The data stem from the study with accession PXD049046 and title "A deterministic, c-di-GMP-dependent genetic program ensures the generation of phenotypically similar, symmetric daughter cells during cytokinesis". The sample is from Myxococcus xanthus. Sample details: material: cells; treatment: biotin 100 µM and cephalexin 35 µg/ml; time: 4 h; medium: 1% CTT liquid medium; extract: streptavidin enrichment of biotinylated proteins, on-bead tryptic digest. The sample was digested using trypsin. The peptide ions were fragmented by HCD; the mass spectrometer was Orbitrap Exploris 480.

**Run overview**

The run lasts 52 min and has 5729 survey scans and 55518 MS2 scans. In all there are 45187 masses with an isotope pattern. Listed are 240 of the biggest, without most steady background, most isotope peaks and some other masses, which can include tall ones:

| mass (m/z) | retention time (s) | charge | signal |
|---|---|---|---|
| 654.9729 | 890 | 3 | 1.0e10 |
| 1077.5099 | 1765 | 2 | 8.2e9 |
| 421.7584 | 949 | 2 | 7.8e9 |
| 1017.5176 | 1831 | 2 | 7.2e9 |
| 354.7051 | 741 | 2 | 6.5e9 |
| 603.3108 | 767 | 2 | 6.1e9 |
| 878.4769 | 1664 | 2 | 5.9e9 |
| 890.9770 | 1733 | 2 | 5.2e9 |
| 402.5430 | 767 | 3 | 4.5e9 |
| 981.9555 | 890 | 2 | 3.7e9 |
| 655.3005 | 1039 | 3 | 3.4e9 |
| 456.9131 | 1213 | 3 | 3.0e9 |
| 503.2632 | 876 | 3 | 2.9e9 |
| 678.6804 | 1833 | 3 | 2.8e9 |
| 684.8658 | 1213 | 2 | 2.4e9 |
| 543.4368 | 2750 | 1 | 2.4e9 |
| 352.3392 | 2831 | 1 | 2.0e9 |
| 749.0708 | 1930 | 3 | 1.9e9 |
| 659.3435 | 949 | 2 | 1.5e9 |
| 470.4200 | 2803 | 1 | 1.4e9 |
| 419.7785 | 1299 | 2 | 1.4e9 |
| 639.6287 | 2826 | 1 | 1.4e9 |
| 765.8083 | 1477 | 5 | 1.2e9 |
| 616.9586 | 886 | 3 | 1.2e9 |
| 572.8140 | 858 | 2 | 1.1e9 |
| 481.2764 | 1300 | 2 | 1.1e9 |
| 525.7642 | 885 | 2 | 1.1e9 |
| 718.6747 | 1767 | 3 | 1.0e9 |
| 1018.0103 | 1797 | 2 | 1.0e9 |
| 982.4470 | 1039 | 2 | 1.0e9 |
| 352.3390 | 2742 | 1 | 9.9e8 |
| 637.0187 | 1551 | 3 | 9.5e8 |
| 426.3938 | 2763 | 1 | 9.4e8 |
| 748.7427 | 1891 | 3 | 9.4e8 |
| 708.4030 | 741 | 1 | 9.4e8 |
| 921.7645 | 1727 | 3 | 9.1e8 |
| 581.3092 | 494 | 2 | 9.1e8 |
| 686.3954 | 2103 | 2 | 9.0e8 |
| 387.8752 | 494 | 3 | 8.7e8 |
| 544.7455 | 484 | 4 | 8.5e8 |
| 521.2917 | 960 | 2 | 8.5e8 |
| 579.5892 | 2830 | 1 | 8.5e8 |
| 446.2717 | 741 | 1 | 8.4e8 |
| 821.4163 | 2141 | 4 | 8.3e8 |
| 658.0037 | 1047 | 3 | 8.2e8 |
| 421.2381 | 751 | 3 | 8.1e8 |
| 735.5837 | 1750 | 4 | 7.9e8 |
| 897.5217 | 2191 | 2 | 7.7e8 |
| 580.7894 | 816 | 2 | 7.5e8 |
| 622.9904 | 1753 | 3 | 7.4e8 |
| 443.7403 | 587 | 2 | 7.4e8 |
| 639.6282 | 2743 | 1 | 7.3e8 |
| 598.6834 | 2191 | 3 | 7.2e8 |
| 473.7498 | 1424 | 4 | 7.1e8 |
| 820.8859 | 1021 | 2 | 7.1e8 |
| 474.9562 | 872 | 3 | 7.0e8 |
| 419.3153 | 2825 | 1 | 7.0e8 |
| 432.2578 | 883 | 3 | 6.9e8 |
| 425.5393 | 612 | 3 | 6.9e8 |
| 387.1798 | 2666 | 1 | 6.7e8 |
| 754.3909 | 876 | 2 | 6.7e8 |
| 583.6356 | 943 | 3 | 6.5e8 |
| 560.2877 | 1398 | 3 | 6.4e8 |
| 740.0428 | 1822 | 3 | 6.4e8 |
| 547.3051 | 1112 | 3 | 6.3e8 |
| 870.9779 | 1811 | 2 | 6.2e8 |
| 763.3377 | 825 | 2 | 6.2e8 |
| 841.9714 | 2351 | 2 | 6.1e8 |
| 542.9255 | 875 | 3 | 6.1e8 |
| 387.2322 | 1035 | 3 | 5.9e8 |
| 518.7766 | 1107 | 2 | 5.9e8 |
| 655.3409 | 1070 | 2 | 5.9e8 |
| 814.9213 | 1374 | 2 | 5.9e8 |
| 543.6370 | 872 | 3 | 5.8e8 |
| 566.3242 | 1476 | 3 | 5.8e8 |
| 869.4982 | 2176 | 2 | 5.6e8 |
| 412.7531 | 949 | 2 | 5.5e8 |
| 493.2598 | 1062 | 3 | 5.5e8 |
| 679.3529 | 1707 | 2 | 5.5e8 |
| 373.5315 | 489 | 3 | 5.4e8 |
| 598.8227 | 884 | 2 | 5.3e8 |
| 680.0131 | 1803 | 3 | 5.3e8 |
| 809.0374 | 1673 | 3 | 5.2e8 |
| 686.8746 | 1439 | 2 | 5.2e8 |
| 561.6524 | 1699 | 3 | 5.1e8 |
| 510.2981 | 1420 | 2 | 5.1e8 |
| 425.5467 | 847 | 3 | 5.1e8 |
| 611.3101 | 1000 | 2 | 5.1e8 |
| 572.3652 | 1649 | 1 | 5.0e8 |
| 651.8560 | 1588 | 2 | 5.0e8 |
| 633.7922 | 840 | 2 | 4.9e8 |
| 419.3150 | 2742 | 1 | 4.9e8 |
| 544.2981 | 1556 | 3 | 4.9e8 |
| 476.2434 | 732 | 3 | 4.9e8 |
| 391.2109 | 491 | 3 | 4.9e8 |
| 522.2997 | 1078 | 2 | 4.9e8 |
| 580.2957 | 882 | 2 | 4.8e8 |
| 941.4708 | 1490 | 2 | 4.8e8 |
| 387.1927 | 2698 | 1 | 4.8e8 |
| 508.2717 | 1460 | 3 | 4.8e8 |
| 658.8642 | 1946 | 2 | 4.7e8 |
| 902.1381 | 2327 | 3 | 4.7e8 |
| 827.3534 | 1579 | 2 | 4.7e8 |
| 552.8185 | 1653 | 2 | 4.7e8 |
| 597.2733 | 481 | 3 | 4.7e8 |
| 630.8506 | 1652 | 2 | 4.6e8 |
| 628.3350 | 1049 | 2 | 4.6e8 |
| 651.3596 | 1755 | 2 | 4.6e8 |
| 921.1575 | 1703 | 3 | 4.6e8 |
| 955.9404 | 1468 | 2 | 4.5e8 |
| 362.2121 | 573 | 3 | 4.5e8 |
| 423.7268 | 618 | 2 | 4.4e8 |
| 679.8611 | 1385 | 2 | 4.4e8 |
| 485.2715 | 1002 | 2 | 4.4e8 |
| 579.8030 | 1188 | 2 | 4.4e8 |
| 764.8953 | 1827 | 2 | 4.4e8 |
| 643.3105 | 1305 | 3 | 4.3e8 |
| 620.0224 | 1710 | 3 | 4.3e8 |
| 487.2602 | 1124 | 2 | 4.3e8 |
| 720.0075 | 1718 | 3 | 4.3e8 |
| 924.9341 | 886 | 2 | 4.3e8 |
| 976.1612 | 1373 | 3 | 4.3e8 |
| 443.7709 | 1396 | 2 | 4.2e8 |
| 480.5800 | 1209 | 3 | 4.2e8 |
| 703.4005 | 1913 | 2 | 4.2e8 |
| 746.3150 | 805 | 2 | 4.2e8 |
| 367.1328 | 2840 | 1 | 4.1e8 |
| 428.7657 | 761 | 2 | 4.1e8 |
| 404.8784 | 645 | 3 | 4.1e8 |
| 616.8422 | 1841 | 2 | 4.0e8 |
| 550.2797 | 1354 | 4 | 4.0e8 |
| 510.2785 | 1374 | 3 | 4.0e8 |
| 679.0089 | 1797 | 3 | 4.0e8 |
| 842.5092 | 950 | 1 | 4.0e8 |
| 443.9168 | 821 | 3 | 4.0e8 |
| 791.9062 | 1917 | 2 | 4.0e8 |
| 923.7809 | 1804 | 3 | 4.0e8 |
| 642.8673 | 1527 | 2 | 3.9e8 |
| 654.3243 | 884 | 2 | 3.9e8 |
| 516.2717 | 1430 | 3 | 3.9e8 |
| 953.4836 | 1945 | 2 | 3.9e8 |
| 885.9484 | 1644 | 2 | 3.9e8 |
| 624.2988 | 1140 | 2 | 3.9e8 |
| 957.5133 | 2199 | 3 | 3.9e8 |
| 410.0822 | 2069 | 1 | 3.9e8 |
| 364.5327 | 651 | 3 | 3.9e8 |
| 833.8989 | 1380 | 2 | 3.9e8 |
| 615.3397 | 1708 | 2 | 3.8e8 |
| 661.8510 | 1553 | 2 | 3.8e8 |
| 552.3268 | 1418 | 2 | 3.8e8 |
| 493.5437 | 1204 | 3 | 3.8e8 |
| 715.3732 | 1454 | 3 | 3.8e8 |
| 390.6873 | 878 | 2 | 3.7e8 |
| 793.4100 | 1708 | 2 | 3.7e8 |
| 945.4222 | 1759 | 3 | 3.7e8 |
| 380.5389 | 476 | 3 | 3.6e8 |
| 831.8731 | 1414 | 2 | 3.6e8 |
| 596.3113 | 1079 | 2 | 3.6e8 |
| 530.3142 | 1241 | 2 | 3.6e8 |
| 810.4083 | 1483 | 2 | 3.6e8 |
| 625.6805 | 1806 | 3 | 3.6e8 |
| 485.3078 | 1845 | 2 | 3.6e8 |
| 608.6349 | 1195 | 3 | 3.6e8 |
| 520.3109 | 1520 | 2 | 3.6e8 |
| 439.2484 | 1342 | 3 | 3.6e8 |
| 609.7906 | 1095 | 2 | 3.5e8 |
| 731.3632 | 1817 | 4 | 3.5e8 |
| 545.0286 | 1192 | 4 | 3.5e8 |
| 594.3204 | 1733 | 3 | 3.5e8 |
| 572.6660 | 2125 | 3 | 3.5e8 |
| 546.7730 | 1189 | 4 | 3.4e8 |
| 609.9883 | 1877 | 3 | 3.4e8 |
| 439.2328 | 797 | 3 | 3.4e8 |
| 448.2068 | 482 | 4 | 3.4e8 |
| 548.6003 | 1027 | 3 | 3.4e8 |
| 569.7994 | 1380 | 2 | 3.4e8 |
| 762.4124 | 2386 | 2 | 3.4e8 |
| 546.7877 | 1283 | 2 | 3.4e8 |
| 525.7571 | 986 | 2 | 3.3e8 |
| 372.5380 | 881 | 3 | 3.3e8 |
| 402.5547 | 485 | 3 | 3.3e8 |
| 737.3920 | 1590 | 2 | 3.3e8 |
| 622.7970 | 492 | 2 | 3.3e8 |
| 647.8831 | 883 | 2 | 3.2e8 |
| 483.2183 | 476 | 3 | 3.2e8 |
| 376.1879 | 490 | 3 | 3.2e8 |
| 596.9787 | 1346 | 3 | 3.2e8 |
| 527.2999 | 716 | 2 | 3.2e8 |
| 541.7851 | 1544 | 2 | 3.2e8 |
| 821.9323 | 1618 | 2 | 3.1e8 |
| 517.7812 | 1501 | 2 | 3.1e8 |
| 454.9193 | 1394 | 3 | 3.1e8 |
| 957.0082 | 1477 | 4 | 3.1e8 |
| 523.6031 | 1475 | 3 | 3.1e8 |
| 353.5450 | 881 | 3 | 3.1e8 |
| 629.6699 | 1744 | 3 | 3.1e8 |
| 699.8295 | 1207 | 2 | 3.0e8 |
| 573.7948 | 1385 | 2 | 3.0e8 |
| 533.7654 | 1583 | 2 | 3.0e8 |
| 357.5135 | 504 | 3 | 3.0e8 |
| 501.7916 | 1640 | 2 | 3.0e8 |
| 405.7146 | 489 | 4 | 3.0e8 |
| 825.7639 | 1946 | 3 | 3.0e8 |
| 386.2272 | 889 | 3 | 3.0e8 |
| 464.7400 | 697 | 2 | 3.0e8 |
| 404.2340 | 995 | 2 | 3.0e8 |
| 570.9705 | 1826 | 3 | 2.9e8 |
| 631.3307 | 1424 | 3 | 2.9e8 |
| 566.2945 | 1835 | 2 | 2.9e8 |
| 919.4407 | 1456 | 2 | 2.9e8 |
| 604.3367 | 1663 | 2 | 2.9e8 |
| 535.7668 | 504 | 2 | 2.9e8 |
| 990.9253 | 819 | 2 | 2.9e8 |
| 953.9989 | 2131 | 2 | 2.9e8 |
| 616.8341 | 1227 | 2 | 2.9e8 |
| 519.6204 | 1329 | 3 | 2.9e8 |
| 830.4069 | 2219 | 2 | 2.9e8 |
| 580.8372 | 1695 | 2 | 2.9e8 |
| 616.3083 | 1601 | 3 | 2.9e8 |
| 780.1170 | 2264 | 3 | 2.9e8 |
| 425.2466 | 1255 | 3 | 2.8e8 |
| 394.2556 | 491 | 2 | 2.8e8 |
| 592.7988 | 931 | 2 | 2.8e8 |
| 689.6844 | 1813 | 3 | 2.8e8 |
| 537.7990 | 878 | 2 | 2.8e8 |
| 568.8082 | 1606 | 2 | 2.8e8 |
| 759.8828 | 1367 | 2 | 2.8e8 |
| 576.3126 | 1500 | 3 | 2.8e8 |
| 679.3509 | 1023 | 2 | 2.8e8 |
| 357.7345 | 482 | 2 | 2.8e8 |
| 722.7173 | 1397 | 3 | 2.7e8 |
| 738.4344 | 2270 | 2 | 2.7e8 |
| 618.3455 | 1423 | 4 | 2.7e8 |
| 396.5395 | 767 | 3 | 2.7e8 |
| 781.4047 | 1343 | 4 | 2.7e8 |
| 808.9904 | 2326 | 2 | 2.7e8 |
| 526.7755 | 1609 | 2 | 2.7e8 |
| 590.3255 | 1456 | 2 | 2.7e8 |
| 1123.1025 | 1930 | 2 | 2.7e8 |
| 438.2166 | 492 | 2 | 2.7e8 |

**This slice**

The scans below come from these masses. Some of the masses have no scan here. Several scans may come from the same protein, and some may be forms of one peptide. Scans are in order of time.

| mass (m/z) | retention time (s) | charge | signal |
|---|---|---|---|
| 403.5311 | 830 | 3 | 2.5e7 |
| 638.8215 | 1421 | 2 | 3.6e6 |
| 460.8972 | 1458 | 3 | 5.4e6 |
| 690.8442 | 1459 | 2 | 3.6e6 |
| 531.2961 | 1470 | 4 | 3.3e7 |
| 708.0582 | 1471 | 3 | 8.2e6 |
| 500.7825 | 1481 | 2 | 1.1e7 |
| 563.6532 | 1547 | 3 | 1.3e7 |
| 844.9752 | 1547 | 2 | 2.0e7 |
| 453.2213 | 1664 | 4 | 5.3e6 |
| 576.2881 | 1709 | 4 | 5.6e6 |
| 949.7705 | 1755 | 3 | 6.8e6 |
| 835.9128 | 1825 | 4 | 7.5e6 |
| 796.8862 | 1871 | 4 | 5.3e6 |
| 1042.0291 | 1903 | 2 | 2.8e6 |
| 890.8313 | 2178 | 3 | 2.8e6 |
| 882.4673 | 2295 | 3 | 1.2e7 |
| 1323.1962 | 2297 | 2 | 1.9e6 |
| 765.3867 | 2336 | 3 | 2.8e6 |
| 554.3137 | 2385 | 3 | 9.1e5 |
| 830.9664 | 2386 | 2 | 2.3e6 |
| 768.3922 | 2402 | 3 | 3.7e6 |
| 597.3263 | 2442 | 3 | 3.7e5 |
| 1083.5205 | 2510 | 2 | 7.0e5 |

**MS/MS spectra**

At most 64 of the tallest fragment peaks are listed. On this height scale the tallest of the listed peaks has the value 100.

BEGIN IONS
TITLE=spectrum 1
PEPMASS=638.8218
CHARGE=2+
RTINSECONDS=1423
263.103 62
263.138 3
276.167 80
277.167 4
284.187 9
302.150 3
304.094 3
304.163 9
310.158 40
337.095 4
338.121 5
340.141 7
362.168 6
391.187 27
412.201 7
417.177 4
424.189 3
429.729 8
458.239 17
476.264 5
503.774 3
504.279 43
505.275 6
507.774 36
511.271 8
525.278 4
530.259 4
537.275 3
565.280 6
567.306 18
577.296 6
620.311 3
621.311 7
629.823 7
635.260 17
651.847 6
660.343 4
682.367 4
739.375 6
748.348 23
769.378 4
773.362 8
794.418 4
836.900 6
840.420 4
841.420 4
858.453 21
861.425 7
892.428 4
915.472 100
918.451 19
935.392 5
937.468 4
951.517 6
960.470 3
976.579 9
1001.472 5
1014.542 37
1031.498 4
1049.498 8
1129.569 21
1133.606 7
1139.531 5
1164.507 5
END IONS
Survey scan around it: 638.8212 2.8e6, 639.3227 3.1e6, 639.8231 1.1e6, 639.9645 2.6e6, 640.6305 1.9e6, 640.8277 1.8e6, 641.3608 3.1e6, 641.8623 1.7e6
Best match: FDVGK(bio)IDTR
Conf.: 90%
Assignments:
- b2, 263.103
- y2, 276.167
- b3, 362.168
- internal GK(bio), 412.201
- y5²⁺, 429.729
- y6²⁺, 458.239
- y4, 504.279
- y7²⁺, 507.774
- internal VGK(bio), 511.271
- parent-H2O²⁺, 629.823
- b5, 773.362
- y5-NH3, 841.420
- y5, 858.453
- y6, 915.472
- b7, 1001.472
- y7, 1014.542
- y8, 1129.569

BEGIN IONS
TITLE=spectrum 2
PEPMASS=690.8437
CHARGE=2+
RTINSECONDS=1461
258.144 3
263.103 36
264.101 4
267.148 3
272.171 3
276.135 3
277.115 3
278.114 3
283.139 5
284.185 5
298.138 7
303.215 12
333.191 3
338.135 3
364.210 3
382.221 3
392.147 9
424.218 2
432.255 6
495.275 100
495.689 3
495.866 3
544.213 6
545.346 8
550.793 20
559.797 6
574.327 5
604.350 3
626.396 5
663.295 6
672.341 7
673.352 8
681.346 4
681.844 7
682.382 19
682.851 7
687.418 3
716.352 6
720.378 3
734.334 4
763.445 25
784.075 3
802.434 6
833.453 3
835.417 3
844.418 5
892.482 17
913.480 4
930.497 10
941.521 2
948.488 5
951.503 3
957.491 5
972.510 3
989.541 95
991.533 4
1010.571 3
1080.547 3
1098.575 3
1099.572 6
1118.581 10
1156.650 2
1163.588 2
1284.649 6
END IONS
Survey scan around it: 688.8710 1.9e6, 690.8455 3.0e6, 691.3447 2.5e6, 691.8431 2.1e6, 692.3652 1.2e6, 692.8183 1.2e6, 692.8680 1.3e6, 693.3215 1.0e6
Best match: DFEPEAFIEKR
Conf.: 99%
Assignments:
- internal EK, 258.144
- b2, 263.103
- internal PEA, 298.138
- y2, 303.215
- y6²⁺, 382.221
- b3, 392.147
- y3, 432.255
- y8²⁺, 495.275
- y4, 545.346
- y9-H2O²⁺, 550.793
- y9²⁺, 559.797
- parent-H2O²⁺, 681.844
- y6, 763.445
- y7, 892.482
- y8-NH3, 972.510
- y8, 989.541
- y9, 1118.581

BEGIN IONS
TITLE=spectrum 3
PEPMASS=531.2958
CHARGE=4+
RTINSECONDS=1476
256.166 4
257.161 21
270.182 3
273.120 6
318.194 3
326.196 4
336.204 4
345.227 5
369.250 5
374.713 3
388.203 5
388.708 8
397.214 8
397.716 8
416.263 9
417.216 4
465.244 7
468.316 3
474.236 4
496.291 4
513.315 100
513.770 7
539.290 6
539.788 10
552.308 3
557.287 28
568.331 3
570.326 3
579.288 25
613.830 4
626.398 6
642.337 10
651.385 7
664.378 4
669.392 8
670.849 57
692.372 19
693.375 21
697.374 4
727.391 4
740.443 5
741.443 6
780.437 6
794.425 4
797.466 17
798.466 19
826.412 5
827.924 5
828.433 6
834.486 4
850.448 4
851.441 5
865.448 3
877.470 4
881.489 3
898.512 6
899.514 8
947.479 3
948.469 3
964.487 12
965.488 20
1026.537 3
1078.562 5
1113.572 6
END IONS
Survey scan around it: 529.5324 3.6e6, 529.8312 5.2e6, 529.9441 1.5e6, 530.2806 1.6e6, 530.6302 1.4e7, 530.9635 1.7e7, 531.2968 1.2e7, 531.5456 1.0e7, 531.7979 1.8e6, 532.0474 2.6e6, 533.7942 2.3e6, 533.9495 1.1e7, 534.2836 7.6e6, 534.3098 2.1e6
Best match: VGVIVGSGIGGISSLEEQHRK
Conf.: 99%
Assignments:
- b3, 256.166
- internal GVI, 270.182
- b4, 369.250
- b5, 468.316
- y8²⁺, 513.770
- y9²⁺, 557.287
- y4, 568.331
- y10²⁺, 613.830
- y11²⁺, 642.337
- b8-H2O, 651.385
- b8, 669.392
- y12²⁺, 670.849
- y5, 697.374
- y13²⁺, 727.391
- y6, 826.412
- y16²⁺, 827.924
- y16²⁺ M+1, 828.433
- y17²⁺, 877.470
- y8, 1026.537
- y9, 1113.572
Probably co-isolated: HVVENLTGNLPALGR (3+), giving b3 336.204, y3 345.227, y4 416.263, b4 465.244, y5 513.315, b5 579.288, y6 626.398, b6 692.372, y7 740.443, y8 797.466, y9 898.512, b9 964.487

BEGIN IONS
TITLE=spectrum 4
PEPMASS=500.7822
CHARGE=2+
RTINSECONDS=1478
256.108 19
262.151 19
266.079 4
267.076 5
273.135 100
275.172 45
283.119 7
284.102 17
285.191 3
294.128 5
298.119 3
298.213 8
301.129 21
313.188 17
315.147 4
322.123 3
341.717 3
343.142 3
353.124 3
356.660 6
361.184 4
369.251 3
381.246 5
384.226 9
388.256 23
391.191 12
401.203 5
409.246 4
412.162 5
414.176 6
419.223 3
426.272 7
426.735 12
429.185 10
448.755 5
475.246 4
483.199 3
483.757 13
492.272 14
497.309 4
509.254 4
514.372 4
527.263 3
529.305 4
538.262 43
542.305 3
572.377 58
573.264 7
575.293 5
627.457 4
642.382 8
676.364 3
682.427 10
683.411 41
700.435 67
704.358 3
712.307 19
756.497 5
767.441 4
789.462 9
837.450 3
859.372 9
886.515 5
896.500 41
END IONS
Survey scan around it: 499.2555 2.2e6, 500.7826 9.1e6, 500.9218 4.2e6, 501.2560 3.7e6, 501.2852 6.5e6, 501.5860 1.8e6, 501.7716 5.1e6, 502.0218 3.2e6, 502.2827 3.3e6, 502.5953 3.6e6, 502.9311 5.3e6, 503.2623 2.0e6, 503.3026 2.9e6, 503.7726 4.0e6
Best match: NWQALIAGK
Conf.: 99%
Assignments:
- a2, 273.135
- y3, 275.172
- b2-H2O, 283.119
- b2-NH3, 284.102
- internal ALI, 298.213
- b2, 301.129
- internal QAL, 313.188
- internal WQ, 315.147
- internal ALIA, 369.251
- y4, 388.256
- b3-NH3, 412.162
- internal QALI, 426.272
- b3, 429.185
- b4-NH3, 483.199
- parent-NH3²⁺, 492.272
- y6, 572.377
- y7-NH3, 683.411
- y7, 700.435
- y8, 886.515

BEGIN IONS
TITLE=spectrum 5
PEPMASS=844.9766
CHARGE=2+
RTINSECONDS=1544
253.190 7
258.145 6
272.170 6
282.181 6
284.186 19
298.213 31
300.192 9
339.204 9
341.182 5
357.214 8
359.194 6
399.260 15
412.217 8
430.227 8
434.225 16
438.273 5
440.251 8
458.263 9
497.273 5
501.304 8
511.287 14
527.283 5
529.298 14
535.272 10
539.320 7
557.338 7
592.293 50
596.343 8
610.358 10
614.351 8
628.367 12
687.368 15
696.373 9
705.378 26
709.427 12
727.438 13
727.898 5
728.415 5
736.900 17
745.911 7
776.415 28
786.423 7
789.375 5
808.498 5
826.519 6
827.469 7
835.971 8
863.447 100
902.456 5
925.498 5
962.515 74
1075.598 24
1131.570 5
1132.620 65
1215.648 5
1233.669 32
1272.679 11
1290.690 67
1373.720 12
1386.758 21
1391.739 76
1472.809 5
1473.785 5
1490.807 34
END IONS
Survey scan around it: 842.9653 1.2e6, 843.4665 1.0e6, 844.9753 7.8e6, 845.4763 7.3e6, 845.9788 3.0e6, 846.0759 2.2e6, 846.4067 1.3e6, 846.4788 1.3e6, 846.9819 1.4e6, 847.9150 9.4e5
Best match: VVVTGTGLVSALGTGTEK
Conf.: 99%
Assignments:
- y2-H2O, 258.145
- internal VVT-H2O, 282.181
- b3, 298.213
- internal VVT, 300.192
- internal VVTG, 357.214
- y3-H2O, 359.194
- b4, 399.260
- y4, 434.225
- b5-H2O, 438.273
- y11-H2O²⁺, 529.298
- y5, 535.272
- b6-H2O, 539.320
- y6, 592.293
- b7-H2O, 596.343
- b7, 614.351
- y7-H2O, 687.368
- y15²⁺, 696.373
- y7, 705.378
- b8-H2O, 709.427
- b8, 727.438
- y16-H2O²⁺, 736.900
- y16²⁺, 745.911
- y8, 776.415
- b9-H2O, 808.498
- parent-H2O²⁺, 835.971
- y9, 863.447
- y10, 962.515
- y11, 1075.598
- y12, 1132.620
- y13-H2O, 1215.648
- y13, 1233.669
- y14-H2O, 1272.679
- y14, 1290.690
- y15-H2O, 1373.720
- y15, 1391.739
- y16-H2O, 1472.809
- y16-NH3, 1473.785
- y16, 1490.807

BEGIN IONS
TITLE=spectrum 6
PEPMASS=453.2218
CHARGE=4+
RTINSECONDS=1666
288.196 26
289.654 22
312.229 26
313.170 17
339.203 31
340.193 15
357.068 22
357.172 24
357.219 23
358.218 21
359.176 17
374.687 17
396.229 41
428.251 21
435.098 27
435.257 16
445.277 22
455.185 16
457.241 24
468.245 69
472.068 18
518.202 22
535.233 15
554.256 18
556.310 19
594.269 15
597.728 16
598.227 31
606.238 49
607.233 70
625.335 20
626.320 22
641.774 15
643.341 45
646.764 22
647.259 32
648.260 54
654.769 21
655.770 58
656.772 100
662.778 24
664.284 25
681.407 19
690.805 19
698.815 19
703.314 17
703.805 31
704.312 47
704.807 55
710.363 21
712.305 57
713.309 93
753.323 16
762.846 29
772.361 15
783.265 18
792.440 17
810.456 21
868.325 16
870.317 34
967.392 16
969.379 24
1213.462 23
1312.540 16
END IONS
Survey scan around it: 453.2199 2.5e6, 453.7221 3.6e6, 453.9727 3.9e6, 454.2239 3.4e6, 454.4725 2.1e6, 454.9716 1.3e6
Best match: none found

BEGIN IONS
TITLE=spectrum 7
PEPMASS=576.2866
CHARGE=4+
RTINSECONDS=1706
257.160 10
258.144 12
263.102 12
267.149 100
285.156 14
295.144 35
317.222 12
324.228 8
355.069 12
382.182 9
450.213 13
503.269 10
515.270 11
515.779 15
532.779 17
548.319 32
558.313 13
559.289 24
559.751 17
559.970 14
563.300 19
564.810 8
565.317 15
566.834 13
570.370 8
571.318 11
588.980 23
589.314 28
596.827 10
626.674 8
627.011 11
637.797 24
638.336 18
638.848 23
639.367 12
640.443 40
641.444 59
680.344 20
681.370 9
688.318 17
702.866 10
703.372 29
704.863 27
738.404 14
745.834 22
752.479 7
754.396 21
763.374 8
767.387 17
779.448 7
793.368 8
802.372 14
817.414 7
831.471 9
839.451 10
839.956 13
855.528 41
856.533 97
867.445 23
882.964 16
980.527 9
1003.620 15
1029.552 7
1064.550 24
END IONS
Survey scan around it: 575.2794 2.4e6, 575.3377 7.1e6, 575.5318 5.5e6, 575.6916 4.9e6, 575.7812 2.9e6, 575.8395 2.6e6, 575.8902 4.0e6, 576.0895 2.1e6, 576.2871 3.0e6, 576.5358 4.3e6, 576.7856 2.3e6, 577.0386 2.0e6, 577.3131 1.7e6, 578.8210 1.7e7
Best match: GAGVMLGILDTGVDADHPEHAAR
Conf.: 90%
Assignments:
- a4, 257.160
- internal TGV, 258.144
- b4-H2O, 267.149
- b4, 285.156
- y10²⁺, 559.751
- y12²⁺, 637.797
- y6, 680.344
- b8-H2O, 681.370
- y13²⁺, 688.318
- y14²⁺, 745.834
- y15-H2O²⁺, 793.368
- y15²⁺, 802.372
- y7, 817.414
Probably co-isolated: KLGTGLFGGEGFIM(ox)QR (3+), giving y3 450.213, y4 563.300, y6 767.387, b9 831.471

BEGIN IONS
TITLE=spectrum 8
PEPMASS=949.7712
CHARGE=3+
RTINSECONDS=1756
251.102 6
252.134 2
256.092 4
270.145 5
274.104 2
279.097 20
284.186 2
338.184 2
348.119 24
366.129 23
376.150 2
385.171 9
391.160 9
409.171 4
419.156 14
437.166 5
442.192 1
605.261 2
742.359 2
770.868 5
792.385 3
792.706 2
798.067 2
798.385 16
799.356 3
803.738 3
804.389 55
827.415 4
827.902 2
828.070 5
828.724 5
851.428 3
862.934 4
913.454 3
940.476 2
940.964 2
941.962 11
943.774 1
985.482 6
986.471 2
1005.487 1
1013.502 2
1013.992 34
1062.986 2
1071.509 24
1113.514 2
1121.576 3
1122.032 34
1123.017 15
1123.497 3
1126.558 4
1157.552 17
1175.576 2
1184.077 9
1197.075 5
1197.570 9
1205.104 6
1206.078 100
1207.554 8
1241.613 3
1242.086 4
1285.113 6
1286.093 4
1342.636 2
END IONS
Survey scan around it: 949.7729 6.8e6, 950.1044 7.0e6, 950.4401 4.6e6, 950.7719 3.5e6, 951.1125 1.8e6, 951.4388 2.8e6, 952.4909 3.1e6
Best match: YN(deam)C(cam)KGPNWAPVSAC(cam)ATSAHAIGEAWK
Conf.: 40%
Assignments:
- a2, 251.102
- b2, 279.097
- b7-H2O²⁺, 409.171
- y23³⁺, 803.738
- parent-H2O³⁺, 943.774
- y23²⁺, 1205.104
- y12, 1241.613
- y24²⁺, 1285.113
- y25²⁺, 1342.636

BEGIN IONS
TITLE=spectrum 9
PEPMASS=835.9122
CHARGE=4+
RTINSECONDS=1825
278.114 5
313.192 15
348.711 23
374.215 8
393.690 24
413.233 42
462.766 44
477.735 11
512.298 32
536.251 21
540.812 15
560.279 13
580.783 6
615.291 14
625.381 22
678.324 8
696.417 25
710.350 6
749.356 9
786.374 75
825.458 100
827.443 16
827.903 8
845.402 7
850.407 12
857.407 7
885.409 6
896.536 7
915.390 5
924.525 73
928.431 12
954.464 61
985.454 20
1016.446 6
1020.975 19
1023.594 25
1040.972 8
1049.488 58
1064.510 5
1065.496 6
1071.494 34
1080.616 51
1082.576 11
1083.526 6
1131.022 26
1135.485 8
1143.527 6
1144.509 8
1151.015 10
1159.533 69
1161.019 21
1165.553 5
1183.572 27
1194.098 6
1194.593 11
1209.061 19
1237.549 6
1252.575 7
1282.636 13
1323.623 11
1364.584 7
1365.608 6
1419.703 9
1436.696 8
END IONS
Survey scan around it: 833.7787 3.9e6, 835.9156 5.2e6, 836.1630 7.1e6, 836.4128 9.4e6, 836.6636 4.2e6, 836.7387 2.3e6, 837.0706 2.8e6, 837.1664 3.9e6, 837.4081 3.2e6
Best match: RGANILAEVVGYGANSDAYHVTQPAPEGEGAAR
Conf.: 99%
Assignments:
- internal GYG, 278.114
- b6²⁺, 313.192
- b7²⁺, 348.711
- y4, 374.215
- y8²⁺, 393.690
- b8²⁺, 413.233
- b9²⁺, 462.766
- y10²⁺, 477.735
- b5, 512.298
- b11²⁺, 540.812
- y6, 560.279
- b6, 625.381
- b7, 696.417
- y14²⁺, 710.350
- y8, 786.374
- b8, 825.458
- y9, 857.407
- a9, 896.536
- b9, 924.525
- y18²⁺, 928.431
- y10, 954.464
- y19²⁺, 985.454
- y20²⁺, 1020.975
- b10, 1023.594
- y21-NH3²⁺, 1040.972
- y21²⁺, 1049.488
- y11-H2O, 1064.510
- y11-NH3, 1065.496
- b11, 1080.616
- y22²⁺, 1131.022
- y23-NH3²⁺, 1151.015
- y23²⁺, 1159.533
- y12-H2O, 1165.553
- y12, 1183.572
- b23²⁺, 1194.098
- b23²⁺ M+1, 1194.593
- y24²⁺, 1209.061
- y13, 1282.636
- y14, 1419.703
Probably co-isolated: NLC(cam)NIPC(cam)SALLSSDITASVNC(cam)AK (3+), giving b5 615.291, y6 678.324, y7 749.356, y8 850.407, b10 1143.527

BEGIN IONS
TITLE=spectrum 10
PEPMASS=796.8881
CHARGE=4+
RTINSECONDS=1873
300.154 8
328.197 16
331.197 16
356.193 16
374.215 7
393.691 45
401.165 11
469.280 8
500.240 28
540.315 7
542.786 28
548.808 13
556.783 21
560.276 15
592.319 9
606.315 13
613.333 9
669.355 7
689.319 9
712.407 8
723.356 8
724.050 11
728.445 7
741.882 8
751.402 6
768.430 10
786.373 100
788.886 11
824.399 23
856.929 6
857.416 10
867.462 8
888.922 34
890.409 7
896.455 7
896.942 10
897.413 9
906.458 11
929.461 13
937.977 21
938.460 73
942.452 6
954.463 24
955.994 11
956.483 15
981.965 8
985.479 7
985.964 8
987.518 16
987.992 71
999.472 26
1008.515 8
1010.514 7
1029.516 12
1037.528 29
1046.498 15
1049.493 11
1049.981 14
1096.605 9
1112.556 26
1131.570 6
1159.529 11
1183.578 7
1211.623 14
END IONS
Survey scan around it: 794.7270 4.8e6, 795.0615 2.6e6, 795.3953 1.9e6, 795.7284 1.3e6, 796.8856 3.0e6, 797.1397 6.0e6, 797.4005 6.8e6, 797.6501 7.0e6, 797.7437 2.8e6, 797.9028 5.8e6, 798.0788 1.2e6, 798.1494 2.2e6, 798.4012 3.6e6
Against scan 9, this peptide measures about 156.10 Da lighter. Shared peaks include that scan's y6, y8, y8²⁺, y9, y10, y12, y21²⁺ and y23²⁺. Moved by the same mass: scan 9's b5 to 356.193 (b4 here), b6 to 469.280 (b5 here), b7 to 540.315 (b6 here), b8 to 669.355 (b7 here), b9 to 768.430 (b8 here).
Best match: GANILAEVVGYGANSDAYHVTQPAPEGEGAAR
Conf.: 90%
Assignments:
- internal AEV, 300.154
- a4, 328.197
- b4, 356.193
- y4, 374.215
- y8²⁺, 393.691
- b5, 469.280
- b6, 540.315
- y6, 560.276
- b7, 669.355
- y7, 689.319
- b8-NH3, 751.402
- b8, 768.430
- y8, 786.373
- y9, 857.416
- y10, 954.463
- y21²⁺, 1049.493
- y23²⁺, 1159.529
- y12, 1183.578

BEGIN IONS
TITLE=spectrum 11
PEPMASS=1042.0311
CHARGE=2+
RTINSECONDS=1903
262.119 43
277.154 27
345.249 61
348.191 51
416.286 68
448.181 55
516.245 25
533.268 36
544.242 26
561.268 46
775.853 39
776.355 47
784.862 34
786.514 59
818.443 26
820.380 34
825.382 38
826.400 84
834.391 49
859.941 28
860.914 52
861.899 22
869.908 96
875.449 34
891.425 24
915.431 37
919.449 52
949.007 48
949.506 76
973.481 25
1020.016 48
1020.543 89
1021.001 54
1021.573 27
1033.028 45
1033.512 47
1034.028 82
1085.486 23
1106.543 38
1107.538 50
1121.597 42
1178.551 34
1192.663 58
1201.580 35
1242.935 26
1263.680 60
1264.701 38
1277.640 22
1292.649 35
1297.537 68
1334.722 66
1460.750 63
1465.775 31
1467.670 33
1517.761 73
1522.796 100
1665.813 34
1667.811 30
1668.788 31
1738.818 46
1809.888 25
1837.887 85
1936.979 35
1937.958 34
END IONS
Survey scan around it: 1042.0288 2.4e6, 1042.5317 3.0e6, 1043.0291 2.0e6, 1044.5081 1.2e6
Best match: YLAAFGPASVTDAQTWSGLK
Conf.: 90%
Assignments:
- b2, 277.154
- b3, 348.191
- parent-H2O²⁺, 1033.028
- parent-NH3²⁺, 1033.512
- y10, 1106.543
- y10 M+1, 1107.538
- y12, 1292.649
- y14, 1460.750
- y15, 1517.761
- b19, 1936.979

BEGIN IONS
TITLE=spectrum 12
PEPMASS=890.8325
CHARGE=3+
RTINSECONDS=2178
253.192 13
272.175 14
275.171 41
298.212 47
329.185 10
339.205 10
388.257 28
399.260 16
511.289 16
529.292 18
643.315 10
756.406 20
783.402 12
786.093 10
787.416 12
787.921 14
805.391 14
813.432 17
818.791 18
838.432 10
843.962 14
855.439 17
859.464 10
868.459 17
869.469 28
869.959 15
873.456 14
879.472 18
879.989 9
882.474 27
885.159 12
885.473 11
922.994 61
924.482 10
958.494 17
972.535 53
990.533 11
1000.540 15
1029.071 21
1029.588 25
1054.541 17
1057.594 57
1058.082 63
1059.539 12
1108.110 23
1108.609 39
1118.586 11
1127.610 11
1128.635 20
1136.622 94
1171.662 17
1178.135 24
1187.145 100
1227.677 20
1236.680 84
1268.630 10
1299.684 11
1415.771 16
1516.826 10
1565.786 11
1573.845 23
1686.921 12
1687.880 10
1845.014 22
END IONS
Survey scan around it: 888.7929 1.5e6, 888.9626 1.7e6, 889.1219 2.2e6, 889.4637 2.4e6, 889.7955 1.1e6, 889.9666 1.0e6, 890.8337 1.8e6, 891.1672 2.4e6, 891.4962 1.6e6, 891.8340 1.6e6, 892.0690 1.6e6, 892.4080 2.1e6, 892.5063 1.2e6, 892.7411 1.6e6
Compared with scan 5, this peptide measures about 981.54 Da heavier. Shared peaks include that scan's b3 and b4. Moved by the same mass: that scan's y4 to 1415.771 (y13 here), y5 to 1516.826 (y14 here), y6 to 1573.845 (y15 here), y7 to 1686.921 (y16 here), y9 to 1845.014 (y18 here).
Best match: VVVTGTGLVSALGTGTEKNWQALIAGK
Conf.: 99%
Assignments:
- y3, 275.171
- b3, 298.212
- internal GTGL, 329.185
- y4, 388.257
- b4, 399.260
- y15²⁺, 787.416
- y15²⁺ M+1, 787.921
- y16²⁺, 843.962
- y17²⁺, 879.472
- parent-NH3³⁺, 885.159
- y18²⁺, 922.994
- y19²⁺, 972.535
- y20²⁺, 1029.071
- y21²⁺, 1057.594
- y22²⁺, 1108.110
- y22²⁺ M+1, 1108.609
- y23-H2O²⁺, 1127.610
- y10, 1128.635
- y23²⁺, 1136.622
- y24-H2O²⁺, 1178.135
- y24²⁺, 1187.145
- y25-H2O²⁺, 1227.677
- y25²⁺, 1236.680
- y13, 1415.771
- y14, 1516.826
- y15, 1573.845
- y16, 1686.921
- y18, 1845.014

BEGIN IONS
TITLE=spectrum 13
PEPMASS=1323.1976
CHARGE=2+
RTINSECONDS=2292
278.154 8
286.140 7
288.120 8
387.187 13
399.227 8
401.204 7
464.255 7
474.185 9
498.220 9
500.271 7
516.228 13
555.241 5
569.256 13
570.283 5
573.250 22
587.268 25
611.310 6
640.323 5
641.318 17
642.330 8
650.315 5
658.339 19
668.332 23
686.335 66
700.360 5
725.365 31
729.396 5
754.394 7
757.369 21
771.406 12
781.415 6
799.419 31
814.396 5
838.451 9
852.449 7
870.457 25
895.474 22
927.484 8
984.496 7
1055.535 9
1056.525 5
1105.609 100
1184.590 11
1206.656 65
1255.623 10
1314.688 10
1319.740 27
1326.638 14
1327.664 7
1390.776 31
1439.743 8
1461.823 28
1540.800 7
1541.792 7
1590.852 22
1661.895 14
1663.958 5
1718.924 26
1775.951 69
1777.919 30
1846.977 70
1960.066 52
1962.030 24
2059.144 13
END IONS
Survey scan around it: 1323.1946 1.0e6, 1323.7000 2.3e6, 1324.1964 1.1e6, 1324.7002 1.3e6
Best match: LGETDAVIAGGAEAAITPLGLGGFSVMK
Conf.: 99%
Assignments:
- y2, 278.154
- internal DAV, 286.140
- internal GET, 288.120
- internal TDAV, 387.187
- internal DAVI, 399.227
- b4, 401.204
- y4, 464.255
- b5-H2O, 498.220
- b5, 516.228
- b6-H2O, 569.256
- b6, 587.268
- a7, 658.339
- b7, 686.335
- y7, 725.365
- b8-H2O, 781.415
- b8, 799.419
- y8, 838.451
- b9-H2O, 852.449
- b9, 870.457
- y9, 895.474
- b10, 927.484
- b11, 984.496
- b12, 1055.535
- y11, 1105.609
- b13, 1184.590
- y12, 1206.656
- b14, 1255.623
- parent-NH3²⁺, 1314.688
- y13, 1319.740
- b15, 1326.638
- y14, 1390.776
- b16, 1439.743
- y15, 1461.823
- b17, 1540.800
- b17 M+1, 1541.792
- y16, 1590.852
- y17, 1661.895
- y18, 1718.924
- y19, 1775.951
- y20, 1846.977
- y21, 1960.066
- y22, 2059.144

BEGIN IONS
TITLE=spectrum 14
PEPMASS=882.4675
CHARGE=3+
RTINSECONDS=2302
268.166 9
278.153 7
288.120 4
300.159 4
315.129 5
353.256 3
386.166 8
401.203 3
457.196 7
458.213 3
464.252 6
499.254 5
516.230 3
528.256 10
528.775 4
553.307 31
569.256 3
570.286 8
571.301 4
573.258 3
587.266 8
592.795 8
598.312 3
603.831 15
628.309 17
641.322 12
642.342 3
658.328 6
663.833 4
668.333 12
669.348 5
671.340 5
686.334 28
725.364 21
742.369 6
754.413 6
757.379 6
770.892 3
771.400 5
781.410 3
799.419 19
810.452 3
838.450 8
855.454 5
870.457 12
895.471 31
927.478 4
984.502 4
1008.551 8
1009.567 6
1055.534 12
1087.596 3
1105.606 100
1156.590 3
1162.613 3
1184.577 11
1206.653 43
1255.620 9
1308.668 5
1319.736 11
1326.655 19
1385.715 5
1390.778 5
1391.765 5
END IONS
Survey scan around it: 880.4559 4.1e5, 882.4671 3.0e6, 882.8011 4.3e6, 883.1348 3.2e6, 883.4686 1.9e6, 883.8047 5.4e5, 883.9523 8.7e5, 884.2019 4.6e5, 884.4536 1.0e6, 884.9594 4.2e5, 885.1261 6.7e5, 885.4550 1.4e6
The same neutral mass as scan 13, in a different charge state and at about the same time. Shared peaks include scan 13's y4, y7, y8, y9, y11, y12, y13 and y14.
Best match: LGETDAVIAGGAEAAITPLGLGGFSVMK
Conf.: 99%
Assignments:
- internal PLG, 268.166
- y2, 278.153
- internal GET, 288.120
- internal GGAE, 315.129
- b4, 401.203
- y4, 464.252
- b5, 516.230
- y11²⁺, 553.307
- b6-H2O, 569.256
- b6, 587.266
- y12²⁺, 603.831
- b7, 686.334
- y7, 725.364
- b8-H2O, 781.410
- b8, 799.419
- y8, 838.450
- b9, 870.457
- y9, 895.471
- b10, 927.478
- b11, 984.502
- y10, 1008.551
- b12, 1055.534
- y11-H2O, 1087.596
- y11, 1105.606
- a13, 1156.590
- b13, 1184.577
- y12, 1206.653
- b14, 1255.620
- y13, 1319.736
- b15, 1326.655
- y14, 1390.778

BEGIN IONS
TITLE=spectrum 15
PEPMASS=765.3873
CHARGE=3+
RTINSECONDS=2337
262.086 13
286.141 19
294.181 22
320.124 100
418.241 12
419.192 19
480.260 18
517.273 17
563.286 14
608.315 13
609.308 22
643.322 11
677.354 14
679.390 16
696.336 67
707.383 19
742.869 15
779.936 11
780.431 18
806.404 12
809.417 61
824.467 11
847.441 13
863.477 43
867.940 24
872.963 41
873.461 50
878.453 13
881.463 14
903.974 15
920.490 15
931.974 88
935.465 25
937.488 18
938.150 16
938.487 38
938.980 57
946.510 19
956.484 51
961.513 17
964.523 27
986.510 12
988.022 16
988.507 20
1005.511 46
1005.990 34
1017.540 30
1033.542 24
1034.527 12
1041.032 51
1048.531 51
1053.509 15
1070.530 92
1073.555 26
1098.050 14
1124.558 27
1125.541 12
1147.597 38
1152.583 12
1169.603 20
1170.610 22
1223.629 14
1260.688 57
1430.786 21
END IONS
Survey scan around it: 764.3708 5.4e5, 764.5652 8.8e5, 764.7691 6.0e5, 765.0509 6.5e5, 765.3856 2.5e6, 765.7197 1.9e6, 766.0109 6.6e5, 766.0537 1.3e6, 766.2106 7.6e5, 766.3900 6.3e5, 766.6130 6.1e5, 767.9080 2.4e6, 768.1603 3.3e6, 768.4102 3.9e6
Best match: DGFVMGEGAGILVLEEMEAAKK
Conf.: 99%
Assignments:
- b3, 320.124
- b4, 419.192
- y6, 677.354
- y13-NH3²⁺, 707.383
- y15²⁺, 779.936
- y15²⁺ M+1, 780.431
- y7, 806.404
- y17²⁺, 872.963
- y17²⁺ M+1, 873.461
- y8, 935.465
- y18²⁺, 938.487
- y18²⁺ M+1, 938.980
- y19²⁺, 988.022
- y9, 1048.531
- y10, 1147.597
- y11, 1260.688
- y13, 1430.786
Probably co-isolated: VSGGLHGVGVTC(cam)VNFLSEWFK (3+), giving y2 294.181, y3 480.260, b7 608.315, y5 696.336, y6 809.417, b10 863.477, y7 956.484, b11 964.523, y8 1070.530, b12 1124.558, y9 1169.603, b13 1223.629

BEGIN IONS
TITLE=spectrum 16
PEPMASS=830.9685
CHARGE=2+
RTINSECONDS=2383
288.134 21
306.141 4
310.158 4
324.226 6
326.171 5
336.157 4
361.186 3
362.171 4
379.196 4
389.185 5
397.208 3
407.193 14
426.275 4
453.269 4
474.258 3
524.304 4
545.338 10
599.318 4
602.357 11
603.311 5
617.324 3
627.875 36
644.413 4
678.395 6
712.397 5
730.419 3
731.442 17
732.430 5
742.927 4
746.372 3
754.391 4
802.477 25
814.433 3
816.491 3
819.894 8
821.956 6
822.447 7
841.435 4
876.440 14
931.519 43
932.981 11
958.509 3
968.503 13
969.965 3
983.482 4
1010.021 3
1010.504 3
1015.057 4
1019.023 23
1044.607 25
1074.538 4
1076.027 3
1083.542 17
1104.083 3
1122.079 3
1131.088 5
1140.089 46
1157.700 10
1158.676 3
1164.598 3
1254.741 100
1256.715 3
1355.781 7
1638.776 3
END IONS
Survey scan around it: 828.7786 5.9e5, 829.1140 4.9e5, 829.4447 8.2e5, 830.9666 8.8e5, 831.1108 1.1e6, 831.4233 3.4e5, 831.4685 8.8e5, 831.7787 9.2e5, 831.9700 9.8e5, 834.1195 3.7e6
Best match: ASFTPLLEASVASVLR
Conf.: 99%
Assignments:
- b3-H2O, 288.134
- b3, 306.141
- internal PLL, 324.226
- internal SFT, 336.157
- a4, 379.196
- b4-H2O, 389.185
- b4, 407.193
- internal PLLE, 453.269
- internal PLLEA, 524.304
- y5, 545.338
- b6-H2O, 599.318
- b6, 617.324
- y12²⁺, 627.875
- y6, 644.413
- y13²⁺, 678.395
- b7-H2O, 712.397
- b7, 730.419
- y7, 731.442
- y14-H2O²⁺, 742.927
- y8, 802.477
- parent-H2O²⁺, 821.956
- parent-NH3²⁺, 822.447
- b8-H2O, 841.435
- y9, 931.519
- y10, 1044.607
- y11, 1157.700
- y12, 1254.741
- y13, 1355.781

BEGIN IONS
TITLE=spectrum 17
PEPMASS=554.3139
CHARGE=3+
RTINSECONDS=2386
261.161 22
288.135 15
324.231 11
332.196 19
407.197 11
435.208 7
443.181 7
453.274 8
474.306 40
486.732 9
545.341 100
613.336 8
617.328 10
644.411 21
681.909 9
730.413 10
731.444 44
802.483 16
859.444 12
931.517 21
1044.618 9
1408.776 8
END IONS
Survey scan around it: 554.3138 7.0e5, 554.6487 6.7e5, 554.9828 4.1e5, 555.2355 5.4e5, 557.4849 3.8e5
The same neutral mass as scan 16, at another charge and at about the same time. Recurring here: that scan's b6, b7, y5, y6, y7, y8, y9 and y10.
Best match: ASFTPLLEASVASVLR
Conf.: 99%
Assignments:
- b3-H2O, 288.135
- internal PLL, 324.231
- b4, 407.197
- internal PLLE, 453.274
- y4, 474.306
- y5, 545.341
- b6, 617.328
- y6, 644.411
- b7, 730.413
- y7, 731.444
- y8, 802.483
- b8, 859.444
- y9, 931.517
- y10, 1044.618

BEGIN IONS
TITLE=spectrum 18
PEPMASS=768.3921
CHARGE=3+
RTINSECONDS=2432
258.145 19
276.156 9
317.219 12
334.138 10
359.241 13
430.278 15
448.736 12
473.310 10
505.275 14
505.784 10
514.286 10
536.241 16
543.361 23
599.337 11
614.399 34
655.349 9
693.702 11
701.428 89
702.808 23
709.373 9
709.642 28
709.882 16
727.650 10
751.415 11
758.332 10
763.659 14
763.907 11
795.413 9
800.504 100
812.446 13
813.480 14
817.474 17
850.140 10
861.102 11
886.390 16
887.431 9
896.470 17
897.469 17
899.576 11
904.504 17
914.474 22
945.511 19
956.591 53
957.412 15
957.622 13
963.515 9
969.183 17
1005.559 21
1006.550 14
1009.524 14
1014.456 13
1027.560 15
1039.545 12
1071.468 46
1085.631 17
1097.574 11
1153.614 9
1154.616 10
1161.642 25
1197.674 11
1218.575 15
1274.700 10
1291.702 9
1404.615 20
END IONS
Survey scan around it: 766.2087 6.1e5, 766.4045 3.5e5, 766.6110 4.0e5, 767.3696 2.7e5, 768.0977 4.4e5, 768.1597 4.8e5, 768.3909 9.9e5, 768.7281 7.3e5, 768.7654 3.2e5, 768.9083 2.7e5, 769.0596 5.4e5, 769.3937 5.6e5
Best match: SMTGHMLGAAGGFEGVVSALALAR
Conf.: 99%
Assignments:
- internal VSA, 258.145
- internal GFE, 334.138
- y3, 359.241
- y4, 430.278
- b12²⁺, 536.241
- y5, 543.361
- y6, 614.399
- y7, 701.428
- b15²⁺, 702.808
- b7, 758.332
- y8, 800.504
- b9, 886.390
- y9, 899.576
- y10, 956.591
- b11, 1014.456
- b12, 1071.468
- y11, 1085.631
- b15, 1404.615
Probably co-isolated: HGIYALTGTIIGVTSSSAVGVAVK (3+), giving y3 317.219, y5 473.310, y9 817.474, b9 914.474, y11 1005.559, b10 1027.560, y13 1161.642

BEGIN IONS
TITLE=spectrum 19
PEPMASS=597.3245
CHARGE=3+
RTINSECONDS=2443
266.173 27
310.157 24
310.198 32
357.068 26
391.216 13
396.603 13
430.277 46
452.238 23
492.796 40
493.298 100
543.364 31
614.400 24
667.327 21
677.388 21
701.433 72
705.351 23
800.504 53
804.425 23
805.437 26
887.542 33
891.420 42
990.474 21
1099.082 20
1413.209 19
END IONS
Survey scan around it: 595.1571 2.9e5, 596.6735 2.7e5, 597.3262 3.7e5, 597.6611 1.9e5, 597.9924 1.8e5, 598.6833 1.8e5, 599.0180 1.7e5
Relative to scan 18, this peptide measures about 513.20 Da lighter. The peaks in common include scan 18's y4, y5, y6, y7 and y8.
Best match: MLGAAGGFEGVVSALALAR
Conf.: 90%
Assignments:
- y4, 430.277
- y5, 543.364
- y6, 614.400
- y7, 701.433
- b8, 705.351
- y8, 800.504
- b11, 990.474

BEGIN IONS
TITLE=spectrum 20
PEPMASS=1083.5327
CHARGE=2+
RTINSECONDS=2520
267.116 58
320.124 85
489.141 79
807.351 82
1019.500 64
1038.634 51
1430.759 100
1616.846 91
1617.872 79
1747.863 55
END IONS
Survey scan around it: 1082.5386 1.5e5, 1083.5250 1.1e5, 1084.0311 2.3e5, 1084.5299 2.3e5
Best match: DGFVMGEGAGILVLEEMEAAK
Conf.: 90%
Assignments:
- b3, 320.124
- y7, 807.351
- y9, 1019.500
- y14, 1430.759
- y16, 1616.846
- y17, 1747.863

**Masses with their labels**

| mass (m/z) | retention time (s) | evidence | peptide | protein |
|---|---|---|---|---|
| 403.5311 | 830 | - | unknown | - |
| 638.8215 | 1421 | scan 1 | FDVGK(bio)IDTR | fabF |
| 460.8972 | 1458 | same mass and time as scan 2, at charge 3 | DFEPEAFIEKR | fabF |
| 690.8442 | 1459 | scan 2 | DFEPEAFIEKR | fabF |
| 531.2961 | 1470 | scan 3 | VGVIVGSGIGGISSLEEQHRK | fabF |
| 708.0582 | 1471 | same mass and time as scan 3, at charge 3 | VGVIVGSGIGGISSLEEQHRK | fabF |
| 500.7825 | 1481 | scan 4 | NWQALIAGK | fabF |
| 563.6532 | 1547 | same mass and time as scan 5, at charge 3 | VVVTGTGLVSALGTGTEK | fabF |
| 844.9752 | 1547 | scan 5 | VVVTGTGLVSALGTGTEK | fabF |
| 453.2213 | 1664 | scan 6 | unknown | - |
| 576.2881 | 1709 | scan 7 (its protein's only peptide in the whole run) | GAGVMLGILDTGVDADHPEHAAR | popC (rests on one peptide) |
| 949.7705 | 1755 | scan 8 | YN(deam)C(cam)KGPNWAPVSAC(cam)ATSAHAIGEAWK (only a guess) | fabF, if the peptide is right |
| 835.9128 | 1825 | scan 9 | RGANILAEVVGYGANSDAYHVTQPAPEGEGAAR | fabF |
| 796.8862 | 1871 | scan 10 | GANILAEVVGYGANSDAYHVTQPAPEGEGAAR | fabF |
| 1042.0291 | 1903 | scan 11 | YLAAFGPASVTDAQTWSGLK | Winged helix DNA-binding domain-containing protein (A0AAE6G019) |
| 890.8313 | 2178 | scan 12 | VVVTGTGLVSALGTGTEKNWQALIAGK | fabF |
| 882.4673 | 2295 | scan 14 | LGETDAVIAGGAEAAITPLGLGGFSVMK | fabF |
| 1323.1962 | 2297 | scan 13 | LGETDAVIAGGAEAAITPLGLGGFSVMK | fabF |
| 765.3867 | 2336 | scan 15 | DGFVMGEGAGILVLEEMEAAKK | fabF |
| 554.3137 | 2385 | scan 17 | ASFTPLLEASVASVLR | Winged helix DNA-binding domain-containing protein (A0AAE6G019) |
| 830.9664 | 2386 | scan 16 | ASFTPLLEASVASVLR | Winged helix DNA-binding domain-containing protein (A0AAE6G019) |
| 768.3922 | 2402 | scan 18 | SMTGHMLGAAGGFEGVVSALALAR | fabF |
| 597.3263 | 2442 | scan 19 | MLGAAGGFEGVVSALALAR | fabF |
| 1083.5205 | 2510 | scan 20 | DGFVMGEGAGILVLEEMEAAK | fabF |

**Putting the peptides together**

- Scans 1, 2, 3, 4, 5, 9, 10, 12, 13, 14, 15, 18, 19 and 20: 13 peptides of 3-oxoacyl-[acyl-carrier-protein] synthase 2 (fabF, A0A7Y4IFT2). These scans cover residues 6-32, 41-49, 56-66, 106-126, 185-212, 233-287 and 342-365 of its 417 residues. Scan 8 may belong here too.
- Scans 11, 16 and 17: 2 peptides of Winged helix DNA-binding domain-containing protein (BHS09_15110, A0AAE6G019). These scans cover residues 95-110 and 206-225 of its 380 residues.